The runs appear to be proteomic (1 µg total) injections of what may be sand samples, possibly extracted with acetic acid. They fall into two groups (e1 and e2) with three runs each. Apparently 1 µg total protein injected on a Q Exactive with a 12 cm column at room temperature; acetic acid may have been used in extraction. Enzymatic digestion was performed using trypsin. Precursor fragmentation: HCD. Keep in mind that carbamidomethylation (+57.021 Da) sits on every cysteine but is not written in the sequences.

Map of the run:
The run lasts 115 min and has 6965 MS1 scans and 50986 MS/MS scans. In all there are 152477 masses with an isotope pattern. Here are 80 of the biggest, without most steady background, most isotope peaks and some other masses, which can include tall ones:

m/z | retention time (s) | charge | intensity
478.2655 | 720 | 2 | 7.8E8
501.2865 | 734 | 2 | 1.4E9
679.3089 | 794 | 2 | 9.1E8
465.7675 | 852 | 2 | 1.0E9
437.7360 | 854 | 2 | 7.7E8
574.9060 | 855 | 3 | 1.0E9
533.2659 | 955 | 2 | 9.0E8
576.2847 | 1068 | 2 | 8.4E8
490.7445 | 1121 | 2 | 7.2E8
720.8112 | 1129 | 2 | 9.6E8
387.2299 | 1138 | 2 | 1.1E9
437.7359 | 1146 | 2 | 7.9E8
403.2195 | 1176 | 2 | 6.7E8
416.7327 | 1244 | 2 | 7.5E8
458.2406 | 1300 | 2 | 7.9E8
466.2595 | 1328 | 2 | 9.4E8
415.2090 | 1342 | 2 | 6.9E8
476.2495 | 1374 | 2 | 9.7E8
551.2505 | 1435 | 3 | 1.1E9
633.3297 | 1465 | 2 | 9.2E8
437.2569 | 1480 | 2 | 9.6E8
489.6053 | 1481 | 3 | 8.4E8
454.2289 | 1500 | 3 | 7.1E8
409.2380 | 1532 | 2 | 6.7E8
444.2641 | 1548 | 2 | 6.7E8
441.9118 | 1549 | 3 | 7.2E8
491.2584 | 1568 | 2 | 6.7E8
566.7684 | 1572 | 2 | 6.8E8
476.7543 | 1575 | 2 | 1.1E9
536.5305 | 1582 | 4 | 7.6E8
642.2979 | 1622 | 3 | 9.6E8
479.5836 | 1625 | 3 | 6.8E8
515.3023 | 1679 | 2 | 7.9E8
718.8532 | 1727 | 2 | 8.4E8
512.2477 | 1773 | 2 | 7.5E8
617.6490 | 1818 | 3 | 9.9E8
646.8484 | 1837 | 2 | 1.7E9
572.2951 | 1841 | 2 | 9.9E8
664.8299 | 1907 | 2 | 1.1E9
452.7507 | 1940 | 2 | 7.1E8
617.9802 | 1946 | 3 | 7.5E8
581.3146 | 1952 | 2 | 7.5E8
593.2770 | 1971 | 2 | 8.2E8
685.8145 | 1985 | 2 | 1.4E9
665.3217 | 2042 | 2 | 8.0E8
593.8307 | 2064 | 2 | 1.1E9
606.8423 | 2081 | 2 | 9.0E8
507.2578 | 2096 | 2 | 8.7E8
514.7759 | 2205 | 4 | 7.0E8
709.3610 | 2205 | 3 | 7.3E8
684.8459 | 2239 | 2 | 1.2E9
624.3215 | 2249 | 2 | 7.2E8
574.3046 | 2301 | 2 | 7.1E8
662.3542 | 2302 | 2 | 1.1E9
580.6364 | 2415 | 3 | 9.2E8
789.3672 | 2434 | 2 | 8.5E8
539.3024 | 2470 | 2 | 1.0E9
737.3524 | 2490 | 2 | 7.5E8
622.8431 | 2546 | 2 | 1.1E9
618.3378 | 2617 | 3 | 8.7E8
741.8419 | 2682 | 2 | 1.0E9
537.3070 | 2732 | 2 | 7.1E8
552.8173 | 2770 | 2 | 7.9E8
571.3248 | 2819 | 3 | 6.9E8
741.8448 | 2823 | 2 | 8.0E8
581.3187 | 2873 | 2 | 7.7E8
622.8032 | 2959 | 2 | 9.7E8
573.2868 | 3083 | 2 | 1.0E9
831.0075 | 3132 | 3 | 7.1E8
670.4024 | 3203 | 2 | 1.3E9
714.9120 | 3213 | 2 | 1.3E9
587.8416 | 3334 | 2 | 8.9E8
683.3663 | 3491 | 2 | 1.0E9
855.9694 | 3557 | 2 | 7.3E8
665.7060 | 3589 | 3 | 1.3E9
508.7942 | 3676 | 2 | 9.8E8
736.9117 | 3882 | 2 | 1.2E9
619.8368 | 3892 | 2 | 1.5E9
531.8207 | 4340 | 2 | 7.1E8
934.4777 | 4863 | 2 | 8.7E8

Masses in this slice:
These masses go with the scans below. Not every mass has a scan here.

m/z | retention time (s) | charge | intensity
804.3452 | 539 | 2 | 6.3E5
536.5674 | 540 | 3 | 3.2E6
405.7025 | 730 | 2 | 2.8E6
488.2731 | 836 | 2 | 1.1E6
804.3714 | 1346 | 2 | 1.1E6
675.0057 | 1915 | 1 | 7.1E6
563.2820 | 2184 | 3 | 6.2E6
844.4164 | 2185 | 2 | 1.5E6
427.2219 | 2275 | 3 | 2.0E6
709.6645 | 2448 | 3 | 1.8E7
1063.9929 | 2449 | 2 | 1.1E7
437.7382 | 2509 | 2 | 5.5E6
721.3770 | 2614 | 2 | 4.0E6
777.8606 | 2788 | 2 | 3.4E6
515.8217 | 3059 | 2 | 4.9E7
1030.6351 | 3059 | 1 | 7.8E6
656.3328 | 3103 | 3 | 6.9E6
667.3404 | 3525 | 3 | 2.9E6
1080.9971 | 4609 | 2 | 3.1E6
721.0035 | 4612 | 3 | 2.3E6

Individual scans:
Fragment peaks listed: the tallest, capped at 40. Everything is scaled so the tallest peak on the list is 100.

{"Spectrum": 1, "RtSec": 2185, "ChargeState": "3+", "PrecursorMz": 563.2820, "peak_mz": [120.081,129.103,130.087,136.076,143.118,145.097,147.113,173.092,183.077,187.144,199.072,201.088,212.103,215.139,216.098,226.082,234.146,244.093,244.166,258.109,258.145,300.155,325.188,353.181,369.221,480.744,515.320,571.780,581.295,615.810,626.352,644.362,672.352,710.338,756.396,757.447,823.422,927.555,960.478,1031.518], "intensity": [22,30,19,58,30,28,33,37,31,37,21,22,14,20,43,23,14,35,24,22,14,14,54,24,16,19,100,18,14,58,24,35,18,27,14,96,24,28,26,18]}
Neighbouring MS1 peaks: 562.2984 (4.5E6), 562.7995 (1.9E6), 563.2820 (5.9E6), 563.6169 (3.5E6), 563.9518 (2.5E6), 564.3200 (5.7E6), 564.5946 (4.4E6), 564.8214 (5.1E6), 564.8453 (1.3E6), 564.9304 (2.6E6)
Fragment matches: 147.113: y(1) +K | 581.295: y(5) | 710.338: y(6) +E | 823.422: y(7) +I | 960.478: y(8) +H | 480.744: y(8)²⁺ | 1031.518: y(9) +A | 615.810: y(11)²⁺ +AQ | 672.352: y(12)²⁺ +I | 244.093: b(2) +NE | 129.103: y(1)-H2O | 130.087: y(1)-NH3 | 258.145: y(2)-H2O | 571.780: y(10)-NH3²⁺ | 226.082: b(2)-H2O | 216.098: a(2) | 120.081: imm(F)
Possible identities:
  NETIAQAHIESFAEK	0.99

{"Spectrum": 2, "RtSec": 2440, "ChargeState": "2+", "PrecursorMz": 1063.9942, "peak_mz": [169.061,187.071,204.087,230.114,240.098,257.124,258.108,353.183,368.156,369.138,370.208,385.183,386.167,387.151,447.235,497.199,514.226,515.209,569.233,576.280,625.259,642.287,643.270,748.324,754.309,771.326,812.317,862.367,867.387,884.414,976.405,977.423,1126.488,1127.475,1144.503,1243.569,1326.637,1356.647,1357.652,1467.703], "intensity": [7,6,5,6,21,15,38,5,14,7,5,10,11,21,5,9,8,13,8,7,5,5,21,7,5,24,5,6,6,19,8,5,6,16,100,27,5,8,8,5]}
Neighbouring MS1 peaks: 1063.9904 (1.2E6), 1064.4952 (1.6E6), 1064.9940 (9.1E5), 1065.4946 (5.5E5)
Fragment matches: 447.235: y(3) +NWK | 576.280: y(4) +E | 748.324: y(6) +GD | 862.367: y(7) +N | 976.405: y(8) +N | 1144.503: y(10) +PA | 1243.569: y(11) +V | 1356.647: y(12) +I | 187.071: b(2) +[Acetyl]-SG | 258.108: b(3) +A | 387.151: b(4) +E | 515.209: b(5) +Q | 643.270: b(6) +Q | 771.326: b(7) +Q | 884.414: b(8) +I | 1126.488: y(10)-H2O | 1127.475: y(10)-NH3 | 169.061: b(2)-H2O | 240.098: b(3)-H2O | 369.138: b(4)-H2O | 497.199: b(5)-H2O | 625.259: b(6)-H2O | 867.387: b(8)-NH3 | 230.114: a(3) | 257.124: internal-QQ | 368.156: internal-EQQ-H2O | 370.208: internal-QQI | 385.183: internal-QQQ | 386.167: internal-EQQ | 514.226: internal-EQQQ | 569.233: internal-PANNGD | 1357.652: y(12) M+1
Possible identities:
  [Acetyl]-SGAEQQQIVPANNGDENWK	0.99

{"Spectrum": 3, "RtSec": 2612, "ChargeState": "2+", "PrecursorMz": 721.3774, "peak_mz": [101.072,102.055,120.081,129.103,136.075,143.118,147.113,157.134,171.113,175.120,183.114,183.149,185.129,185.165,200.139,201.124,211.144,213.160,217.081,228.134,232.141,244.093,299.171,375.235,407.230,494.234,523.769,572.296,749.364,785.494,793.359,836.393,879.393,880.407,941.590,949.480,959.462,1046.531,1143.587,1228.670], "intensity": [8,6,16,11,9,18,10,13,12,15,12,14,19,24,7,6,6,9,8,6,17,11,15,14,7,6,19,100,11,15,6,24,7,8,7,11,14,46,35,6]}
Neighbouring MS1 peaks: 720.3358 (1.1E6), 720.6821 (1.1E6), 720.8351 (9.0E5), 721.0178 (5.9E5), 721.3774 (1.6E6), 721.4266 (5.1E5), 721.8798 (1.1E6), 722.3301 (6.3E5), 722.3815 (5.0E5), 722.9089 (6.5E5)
Fragment matches: 175.120: y(1) +R | 375.235: y(3) +IS | 749.364: y(6) +MQD | 836.393: y(7) +S | 949.480: y(8) +L | 1046.531: y(9) +P | 523.769: y(9)²⁺ | 1143.587: y(10) +P | 572.296: y(10)²⁺ | 185.129: b(2) +LA | 299.171: b(3) +N | 157.134: a(2) | 183.114: internal-LS-H2O | 183.149: internal-PL-CO | 201.124: internal-LS | 211.144: internal-PL | 244.093: internal-QD | 101.072: imm(Q)
Possible identities:
  LANPPLSMQDISR	0.99

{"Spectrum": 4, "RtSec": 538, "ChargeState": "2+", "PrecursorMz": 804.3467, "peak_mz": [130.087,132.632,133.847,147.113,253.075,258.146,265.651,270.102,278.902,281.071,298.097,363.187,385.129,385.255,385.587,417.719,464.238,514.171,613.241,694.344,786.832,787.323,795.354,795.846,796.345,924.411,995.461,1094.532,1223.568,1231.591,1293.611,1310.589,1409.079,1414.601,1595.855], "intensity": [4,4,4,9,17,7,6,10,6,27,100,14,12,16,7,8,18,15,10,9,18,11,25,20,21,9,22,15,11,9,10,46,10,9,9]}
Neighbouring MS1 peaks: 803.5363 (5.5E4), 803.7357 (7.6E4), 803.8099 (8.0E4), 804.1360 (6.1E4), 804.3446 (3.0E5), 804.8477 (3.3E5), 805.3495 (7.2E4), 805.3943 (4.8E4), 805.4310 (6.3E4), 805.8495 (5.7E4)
Fragment matches: 147.113: y(1) +K | 363.187: y(3) +SE | 464.238: y(4) +T | 924.411: y(8) | 995.461: y(9) +A | 1094.532: y(10) +V | 1223.568: y(11) +E | 1310.589: y(12) +S | 298.097: b(2) +CH | 385.129: b(3) +S | 514.171: b(4) +E | 613.241: b(5) +V | 130.087: y(1)-NH3 | 258.146: y(2)-H2O | 270.102: a(2) | 795.354: parent-H2O²⁺ | 795.846: parent-NH3²⁺ | 796.345: parent-NH3²⁺ M+1
Possible identities:
  CHSEVAETTETSEK	0.99

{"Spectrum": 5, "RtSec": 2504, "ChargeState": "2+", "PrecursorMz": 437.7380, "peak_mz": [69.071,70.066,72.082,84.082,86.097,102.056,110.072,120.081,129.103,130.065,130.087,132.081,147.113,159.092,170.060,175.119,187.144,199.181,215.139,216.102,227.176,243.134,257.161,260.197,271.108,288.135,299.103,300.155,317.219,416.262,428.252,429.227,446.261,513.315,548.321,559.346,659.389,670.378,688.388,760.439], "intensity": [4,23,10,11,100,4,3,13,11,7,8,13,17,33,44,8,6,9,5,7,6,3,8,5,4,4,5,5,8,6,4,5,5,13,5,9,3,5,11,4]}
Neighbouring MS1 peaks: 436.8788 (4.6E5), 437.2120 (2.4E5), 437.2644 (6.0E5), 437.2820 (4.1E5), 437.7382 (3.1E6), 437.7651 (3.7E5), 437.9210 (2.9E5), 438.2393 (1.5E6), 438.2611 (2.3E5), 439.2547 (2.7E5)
Fragment matches: 147.113: y(1) +K | 260.197: y(2) +I | 317.219: y(3) +G | 446.261: y(4) +E | 559.346: y(5) +I | 688.388: y(6) +E | 129.103: y(1)-H2O | 130.087: y(1)-NH3 | 428.252: y(4)-H2O | 670.378: y(6)-H2O | 288.135: a(2) | 429.227: parent-NH3²⁺ | 215.139: internal-EI-CO | 243.134: internal-EI | 300.155: internal-IEG | 84.082: imm(K-NH3) | 86.097: imm(L/I) | 102.056: imm(E) | 159.092: imm(W)
Possible identities:
  WEIEGIK	0.99

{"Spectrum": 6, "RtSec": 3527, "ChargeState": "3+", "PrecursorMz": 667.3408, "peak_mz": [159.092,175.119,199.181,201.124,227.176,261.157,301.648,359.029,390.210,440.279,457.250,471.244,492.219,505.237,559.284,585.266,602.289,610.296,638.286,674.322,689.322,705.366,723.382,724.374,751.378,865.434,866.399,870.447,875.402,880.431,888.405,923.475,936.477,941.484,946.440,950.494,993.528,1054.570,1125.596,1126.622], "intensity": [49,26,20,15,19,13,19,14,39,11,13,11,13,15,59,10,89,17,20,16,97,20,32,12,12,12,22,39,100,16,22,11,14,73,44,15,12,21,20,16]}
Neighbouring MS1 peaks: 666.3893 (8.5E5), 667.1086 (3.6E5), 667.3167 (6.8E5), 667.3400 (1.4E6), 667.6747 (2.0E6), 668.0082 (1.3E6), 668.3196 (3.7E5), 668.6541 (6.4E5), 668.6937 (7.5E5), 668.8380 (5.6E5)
Fragment matches: 175.119: y(1) +R | 390.210: y(3) +QS | 505.237: y(4) +D | 602.289: y(5) +P | 301.648: y(5)²⁺ | 689.322: y(6) +S | 875.402: y(7) +W | 946.440: y(8) +A | 610.296: b(7) | 723.382: b(8) +I | 870.447: b(9) +F | 941.484: b(10) +A | 471.244: b(10)²⁺ | 1054.570: b(11) +L | 1125.596: b(12) +A | 585.266: y(5)-NH3 | 705.366: b(8)-H2O | 923.475: b(10)-H2O | 201.124: internal-SI | 159.092: imm(W)
Possible identities:
  GVAHTGSIFALAWSPDQSR	0.99

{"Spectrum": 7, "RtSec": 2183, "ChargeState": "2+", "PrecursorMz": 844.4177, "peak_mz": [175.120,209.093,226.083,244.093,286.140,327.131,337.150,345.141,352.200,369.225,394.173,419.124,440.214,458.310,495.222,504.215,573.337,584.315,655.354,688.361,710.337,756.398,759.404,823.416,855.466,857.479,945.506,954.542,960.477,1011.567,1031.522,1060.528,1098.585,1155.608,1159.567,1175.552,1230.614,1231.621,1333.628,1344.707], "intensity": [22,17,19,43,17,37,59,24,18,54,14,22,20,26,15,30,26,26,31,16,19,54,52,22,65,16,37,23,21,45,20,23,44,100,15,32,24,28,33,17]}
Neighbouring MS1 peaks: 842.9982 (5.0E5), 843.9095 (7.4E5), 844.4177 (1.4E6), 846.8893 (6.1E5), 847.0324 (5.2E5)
The same neutral mass as scan 1, at another charge and at about the same time. Shared peaks include that scan's b(2), y(6), y(7), y(8) and y(9).
Fragment matches: 710.337: y(6) | 823.416: y(7) +I | 960.477: y(8) +H | 1031.522: y(9) +A | 1159.567: y(10) +Q | 1230.614: y(11) +A | 244.093: b(2) +NE | 345.141: b(3) +T | 226.083: b(2)-H2O | 327.131: b(3)-H2O | 440.214: b(4)-H2O | 1231.621: y(11) M+1
Possible identities:
  NETIAQAHIESFAEK	0.99
Probably co-isolated: MDDGLGSGVVTASQPPR (2+), giving 175.120: y(1) | 369.225: y(3) | 419.124: b(4) | 584.315: y(5) | 655.354: y(6) | 756.398: y(7) | 855.466: y(8) | 954.542: y(9) | 1098.585: y(11) | 1155.608: y(12)

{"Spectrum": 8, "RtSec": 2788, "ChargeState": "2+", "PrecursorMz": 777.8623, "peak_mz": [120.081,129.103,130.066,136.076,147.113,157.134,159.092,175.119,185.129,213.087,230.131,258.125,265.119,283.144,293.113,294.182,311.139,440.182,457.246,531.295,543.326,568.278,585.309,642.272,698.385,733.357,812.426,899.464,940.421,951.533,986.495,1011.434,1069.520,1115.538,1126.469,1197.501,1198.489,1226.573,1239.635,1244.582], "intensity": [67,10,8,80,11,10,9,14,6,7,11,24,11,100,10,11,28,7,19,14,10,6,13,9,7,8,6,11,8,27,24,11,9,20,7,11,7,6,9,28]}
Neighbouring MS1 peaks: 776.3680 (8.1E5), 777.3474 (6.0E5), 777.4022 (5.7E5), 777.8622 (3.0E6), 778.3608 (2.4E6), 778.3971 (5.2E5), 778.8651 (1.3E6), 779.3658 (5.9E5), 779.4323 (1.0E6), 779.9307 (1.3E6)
Fragment matches: 147.113: y(1) +K | 294.182: y(2) +F | 457.246: y(3) +Y | 585.309: y(4) +Q | 698.385: y(5) +L | 812.426: y(6) +N | 899.464: y(7) +S | 986.495: y(8) +S | 1115.538: y(9) +E | 1244.582: y(10) +E | 311.139: b(2) +FY | 440.182: b(3) +E | 129.103: y(1)-H2O | 568.278: y(4)-NH3 | 1226.573: y(10)-H2O | 283.144: a(2) | 265.119: internal-YE-CO | 293.113: internal-YE | 120.081: imm(F) | 136.076: imm(Y)
Possible identities:
  FYEESSNLQYFK	0.99

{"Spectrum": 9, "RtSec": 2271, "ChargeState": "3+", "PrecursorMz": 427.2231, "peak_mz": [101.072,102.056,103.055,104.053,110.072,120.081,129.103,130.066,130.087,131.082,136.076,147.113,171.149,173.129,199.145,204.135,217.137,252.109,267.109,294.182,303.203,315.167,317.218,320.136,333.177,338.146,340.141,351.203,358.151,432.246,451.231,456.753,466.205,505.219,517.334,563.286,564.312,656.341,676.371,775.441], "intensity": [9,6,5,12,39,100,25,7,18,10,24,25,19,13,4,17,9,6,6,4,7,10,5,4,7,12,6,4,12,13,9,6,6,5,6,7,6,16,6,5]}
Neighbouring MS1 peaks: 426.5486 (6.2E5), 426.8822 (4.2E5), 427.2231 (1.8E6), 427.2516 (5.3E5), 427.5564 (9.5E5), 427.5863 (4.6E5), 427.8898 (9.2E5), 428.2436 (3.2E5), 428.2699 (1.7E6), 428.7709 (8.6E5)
Fragment matches: 147.113: y(1) +K | 204.135: y(2) +G | 333.177: y(3) +E | 432.246: y(4) +V | 563.286: y(5) +M | 676.371: y(6) +I | 775.441: y(7) +V | 456.753: y(8)²⁺ +H | 505.219: b(4) | 129.103: y(1)-H2O | 130.087: y(1)-NH3 | 315.167: y(3)-H2O | 358.151: internal-GYH | 102.056: imm(E) | 104.053: imm(M) | 110.072: imm(H) | 120.081: imm(F) | 136.076: imm(Y)
Possible identities:
  FGYHVIMVEGK	0.99

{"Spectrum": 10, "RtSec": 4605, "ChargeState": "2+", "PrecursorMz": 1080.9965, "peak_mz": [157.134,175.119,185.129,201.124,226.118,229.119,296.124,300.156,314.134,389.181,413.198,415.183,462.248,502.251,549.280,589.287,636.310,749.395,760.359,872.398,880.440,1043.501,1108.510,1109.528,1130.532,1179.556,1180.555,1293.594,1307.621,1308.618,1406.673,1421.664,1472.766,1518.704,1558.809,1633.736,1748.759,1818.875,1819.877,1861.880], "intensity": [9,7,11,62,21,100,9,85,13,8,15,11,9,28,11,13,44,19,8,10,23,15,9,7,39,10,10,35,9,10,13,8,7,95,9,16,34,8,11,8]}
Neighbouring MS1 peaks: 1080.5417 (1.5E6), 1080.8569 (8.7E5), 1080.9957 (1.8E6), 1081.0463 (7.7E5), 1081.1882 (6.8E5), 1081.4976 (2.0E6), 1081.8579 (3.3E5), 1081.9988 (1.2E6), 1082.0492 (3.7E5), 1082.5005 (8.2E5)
Fragment matches: 175.119: y(1) +R | 462.248: y(3) +WT | 549.280: y(4) +S | 636.310: y(5) +S | 749.395: y(6) +I | 880.440: y(7) +M | 1043.501: y(8) +Y | 1130.532: y(9) +S | 1293.594: y(10) +Y | 1421.664: y(11) +Q | 1518.704: y(12) +P | 1633.736: y(13) +D | 1748.759: y(14) +D | 229.119: b(2) +DL | 300.156: b(3) +A | 201.124: a(2) | 157.134: internal-LA-CO | 185.129: internal-LA | 226.118: internal-PQ | 389.181: internal-PQY | 415.183: internal-AIDD
Possible identities:
  DLAIDDPQYSYMISSWTR	0.99
Probably co-isolated: DLLPSEVVQAYQDLSPEEK (2+), giving 502.251: y(4) | 589.287: y(5) | 1108.510: y(9) | 1179.556: y(10) | 1307.621: y(11) | 1406.673: y(12) | 1818.875: y(16)

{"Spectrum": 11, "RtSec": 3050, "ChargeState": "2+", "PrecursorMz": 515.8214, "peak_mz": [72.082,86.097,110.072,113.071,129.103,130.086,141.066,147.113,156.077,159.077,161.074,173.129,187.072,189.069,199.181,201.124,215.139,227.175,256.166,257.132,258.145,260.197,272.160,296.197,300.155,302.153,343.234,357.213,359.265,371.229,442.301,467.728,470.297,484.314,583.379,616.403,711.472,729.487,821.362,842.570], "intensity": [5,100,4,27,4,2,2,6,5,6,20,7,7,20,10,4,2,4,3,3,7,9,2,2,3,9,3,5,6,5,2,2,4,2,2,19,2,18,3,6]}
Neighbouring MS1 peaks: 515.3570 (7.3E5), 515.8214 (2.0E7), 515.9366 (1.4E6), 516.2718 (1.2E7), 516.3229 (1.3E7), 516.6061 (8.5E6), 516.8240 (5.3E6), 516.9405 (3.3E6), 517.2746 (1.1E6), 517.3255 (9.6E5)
Fragment matches: 147.113: y(1) +K | 260.197: y(2) +L | 359.265: y(3) +V | 616.403: y(6) +TGV | 729.487: y(7) +L | 842.570: y(8) +I | 189.069: b(2) +GM | 302.153: b(3) +I | 129.103: y(1)-H2O | 130.086: y(1)-NH3 | 711.472: y(7)-H2O | 161.074: a(2) | 141.066: internal-TG-H2O | 159.077: internal-TG | 199.181: internal-IL-CO | 215.139: internal-LT | 227.175: internal-IL | 256.166: internal-GVV | 258.145: internal-TGV | 272.160: internal-LTG | 357.213: internal-TGVV | 371.229: internal-LTGV | 72.082: imm(V) | 86.097: imm(L/I)
Possible identities:
  GMILTGVVLK	0.99

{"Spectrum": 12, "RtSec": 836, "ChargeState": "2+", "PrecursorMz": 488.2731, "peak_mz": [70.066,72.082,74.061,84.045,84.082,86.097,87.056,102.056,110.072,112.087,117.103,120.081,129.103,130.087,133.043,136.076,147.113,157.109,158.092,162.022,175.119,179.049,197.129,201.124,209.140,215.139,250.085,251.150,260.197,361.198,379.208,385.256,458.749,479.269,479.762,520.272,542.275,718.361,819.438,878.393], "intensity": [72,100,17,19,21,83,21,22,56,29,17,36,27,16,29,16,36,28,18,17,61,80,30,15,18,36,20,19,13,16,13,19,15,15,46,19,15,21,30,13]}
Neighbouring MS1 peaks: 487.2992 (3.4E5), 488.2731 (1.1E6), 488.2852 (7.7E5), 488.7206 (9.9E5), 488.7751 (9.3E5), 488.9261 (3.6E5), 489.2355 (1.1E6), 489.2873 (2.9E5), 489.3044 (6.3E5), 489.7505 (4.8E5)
Fragment matches: 175.119: y(1) +R | 819.438: y(7) | 157.109: y(1)-H2O | 158.092: y(1)-NH3 | 479.269: parent-H2O²⁺ | 479.762: parent-NH3²⁺ | 70.066: imm(P) | 72.082: imm(V) | 74.061: imm(T) | 84.045: imm(E-H2O) | 102.056: imm(E) | 112.087: imm(R-NH3) | 120.081: imm(F)
Possible identities:
  RPVEFTAR	0.45

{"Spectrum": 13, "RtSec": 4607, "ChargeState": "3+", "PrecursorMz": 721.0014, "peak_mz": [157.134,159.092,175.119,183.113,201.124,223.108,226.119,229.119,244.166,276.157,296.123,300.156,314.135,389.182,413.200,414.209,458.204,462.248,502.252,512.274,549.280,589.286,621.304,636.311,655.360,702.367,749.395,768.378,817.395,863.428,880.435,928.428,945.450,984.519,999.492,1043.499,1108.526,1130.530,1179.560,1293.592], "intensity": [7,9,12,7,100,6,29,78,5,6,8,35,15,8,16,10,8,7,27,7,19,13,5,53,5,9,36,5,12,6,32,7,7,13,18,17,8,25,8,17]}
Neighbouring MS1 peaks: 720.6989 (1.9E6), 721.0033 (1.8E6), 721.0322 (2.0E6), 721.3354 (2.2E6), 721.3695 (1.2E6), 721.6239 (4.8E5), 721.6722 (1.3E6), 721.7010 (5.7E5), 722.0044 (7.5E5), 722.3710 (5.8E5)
Same neutral mass as scan 10, in a different charge state and at about the same time. The peaks in common include that scan's y(3), y(4), y(5), y(6), y(7), y(8), y(9) and y(10).
Fragment matches: 175.119: y(1) +R | 462.248: y(3) +WT | 549.280: y(4) +S | 636.311: y(5) +S | 749.395: y(6) +I | 880.435: y(7) +M | 1043.499: y(8) +Y | 1130.530: y(9) +S | 1293.592: y(10) +Y | 229.119: b(2) +DL | 300.156: b(3) +A | 201.124: a(2) | 226.119: internal-PQ | 389.182: internal-PQY | 159.092: imm(W)
Possible identities:
  DLAIDDPQYSYMISSWTR	0.99
Probably co-isolated: DLLPSEVVQAYQDLSPEEK (3+), giving 276.157: y(2) | 502.252: y(4) | 589.286: y(5) | 702.367: y(6) | 817.395: y(7) | 945.450: y(8) | 1179.560: y(10)

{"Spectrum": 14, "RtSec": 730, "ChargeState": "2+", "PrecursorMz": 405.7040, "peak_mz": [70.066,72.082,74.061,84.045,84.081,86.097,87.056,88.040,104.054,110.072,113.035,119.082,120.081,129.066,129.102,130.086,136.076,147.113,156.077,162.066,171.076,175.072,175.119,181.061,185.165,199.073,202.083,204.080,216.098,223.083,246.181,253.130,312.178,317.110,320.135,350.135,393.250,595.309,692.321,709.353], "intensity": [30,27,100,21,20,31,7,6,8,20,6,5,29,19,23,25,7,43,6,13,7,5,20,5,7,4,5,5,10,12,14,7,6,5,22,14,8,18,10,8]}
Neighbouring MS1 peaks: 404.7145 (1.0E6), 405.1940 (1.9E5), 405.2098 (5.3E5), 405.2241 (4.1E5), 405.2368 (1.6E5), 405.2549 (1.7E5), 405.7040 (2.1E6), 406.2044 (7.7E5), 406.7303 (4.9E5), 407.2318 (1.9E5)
Fragment matches: 147.113: y(1) +K | 246.181: y(2) +V | 393.250: y(3) +F | 595.309: y(5) +SD | 709.353: y(6) +N | 216.098: b(2) +TN | 129.102: y(1)-H2O | 130.086: y(1)-NH3 | 692.321: y(6)-NH3 | 199.073: b(2)-NH3 | 74.061: a(1) | 202.083: internal-NS | 317.110: internal-NSD | 350.135: internal-SDF | 72.082: imm(V) | 84.081: imm(K-NH3) | 87.056: imm(N) | 88.040: imm(D) | 120.081: imm(F)
Possible identities:
  TNSDFVK	0.99

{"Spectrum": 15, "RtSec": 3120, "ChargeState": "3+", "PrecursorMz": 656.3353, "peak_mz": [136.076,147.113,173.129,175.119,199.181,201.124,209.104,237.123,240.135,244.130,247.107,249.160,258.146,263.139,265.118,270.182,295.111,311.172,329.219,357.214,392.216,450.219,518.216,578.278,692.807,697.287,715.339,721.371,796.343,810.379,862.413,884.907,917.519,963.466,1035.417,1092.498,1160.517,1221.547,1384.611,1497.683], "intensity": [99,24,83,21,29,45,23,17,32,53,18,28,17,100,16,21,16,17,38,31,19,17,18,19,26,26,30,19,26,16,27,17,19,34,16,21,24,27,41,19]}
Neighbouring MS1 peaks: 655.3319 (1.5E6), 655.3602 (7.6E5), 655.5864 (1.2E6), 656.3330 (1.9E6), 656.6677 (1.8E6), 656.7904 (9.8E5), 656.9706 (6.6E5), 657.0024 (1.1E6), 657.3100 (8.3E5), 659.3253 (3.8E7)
Fragment matches: 147.113: y(1) +K | 450.219: y(4) +STD | 578.278: y(5) +Q | 715.339: y(6) +H | 862.413: y(7) +F | 963.466: y(8) +T | 1092.498: y(9) +E | 1221.547: y(10) +E | 1384.611: y(11) +Y | 692.807: y(11)²⁺ | 1497.683: y(12) +L | 201.124: b(2) +IS | 258.146: b(3) +G | 357.214: b(4) +V | 244.130: y(2)-H2O | 240.135: b(3)-H2O | 173.129: a(2) | 329.219: a(4) | 270.182: internal-GVI | 136.076: imm(Y)
Possible identities:
  ISGVILYEETFHQSTDK	0.90

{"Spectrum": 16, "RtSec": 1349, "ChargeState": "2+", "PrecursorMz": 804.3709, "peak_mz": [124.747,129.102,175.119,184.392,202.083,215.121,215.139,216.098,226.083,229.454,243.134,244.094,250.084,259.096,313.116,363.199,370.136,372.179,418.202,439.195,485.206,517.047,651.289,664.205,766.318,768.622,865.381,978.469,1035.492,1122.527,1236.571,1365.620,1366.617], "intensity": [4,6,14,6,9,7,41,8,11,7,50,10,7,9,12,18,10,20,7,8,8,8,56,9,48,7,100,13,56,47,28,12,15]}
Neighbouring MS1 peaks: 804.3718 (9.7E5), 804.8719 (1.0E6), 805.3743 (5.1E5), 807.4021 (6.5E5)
Fragment matches: 175.119: y(1) +R | 363.199: y(3) +ST | 651.289: y(5) +CQ | 766.318: y(6) +D | 865.381: y(7) +V | 978.469: y(8) +I | 1035.492: y(9) +G | 1122.527: y(10) +S | 1236.571: y(11) +N | 1365.620: y(12) +E | 243.134: b(2) +LE | 372.179: b(3) +E | 215.139: a(2) | 202.083: internal-NS | 216.098: internal-QS | 226.083: internal-EN-H2O | 244.094: internal-EN | 1366.617: y(12) M+1
Possible identities:
  LEENSGIVDCQSTR	0.99

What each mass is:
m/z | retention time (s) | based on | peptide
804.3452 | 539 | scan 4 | CHSEVAETTETSEK
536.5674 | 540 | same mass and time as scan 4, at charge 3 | CHSEVAETTETSEK
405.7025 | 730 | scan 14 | TNSDFVK
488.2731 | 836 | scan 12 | RPVEFTAR (only a guess)
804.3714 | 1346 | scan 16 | LEENSGIVDCQSTR
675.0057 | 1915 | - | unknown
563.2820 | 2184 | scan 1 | NETIAQAHIESFAEK
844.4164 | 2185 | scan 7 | NETIAQAHIESFAEK
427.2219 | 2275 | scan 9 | FGYHVIMVEGK
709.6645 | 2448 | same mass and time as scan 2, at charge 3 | [Acetyl]-SGAEQQQIVPANNGDENWK
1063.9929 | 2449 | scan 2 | [Acetyl]-SGAEQQQIVPANNGDENWK
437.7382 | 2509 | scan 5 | WEIEGIK
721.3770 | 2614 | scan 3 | LANPPLSMQDISR
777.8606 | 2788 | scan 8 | FYEESSNLQYFK
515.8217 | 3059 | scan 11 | GMILTGVVLK
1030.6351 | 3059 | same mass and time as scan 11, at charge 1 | GMILTGVVLK
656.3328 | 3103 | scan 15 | ISGVILYEETFHQSTDK
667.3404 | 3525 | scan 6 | GVAHTGSIFALAWSPDQSR
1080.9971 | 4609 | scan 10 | DLAIDDPQYSYMISSWTR
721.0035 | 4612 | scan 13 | DLAIDDPQYSYMISSWTR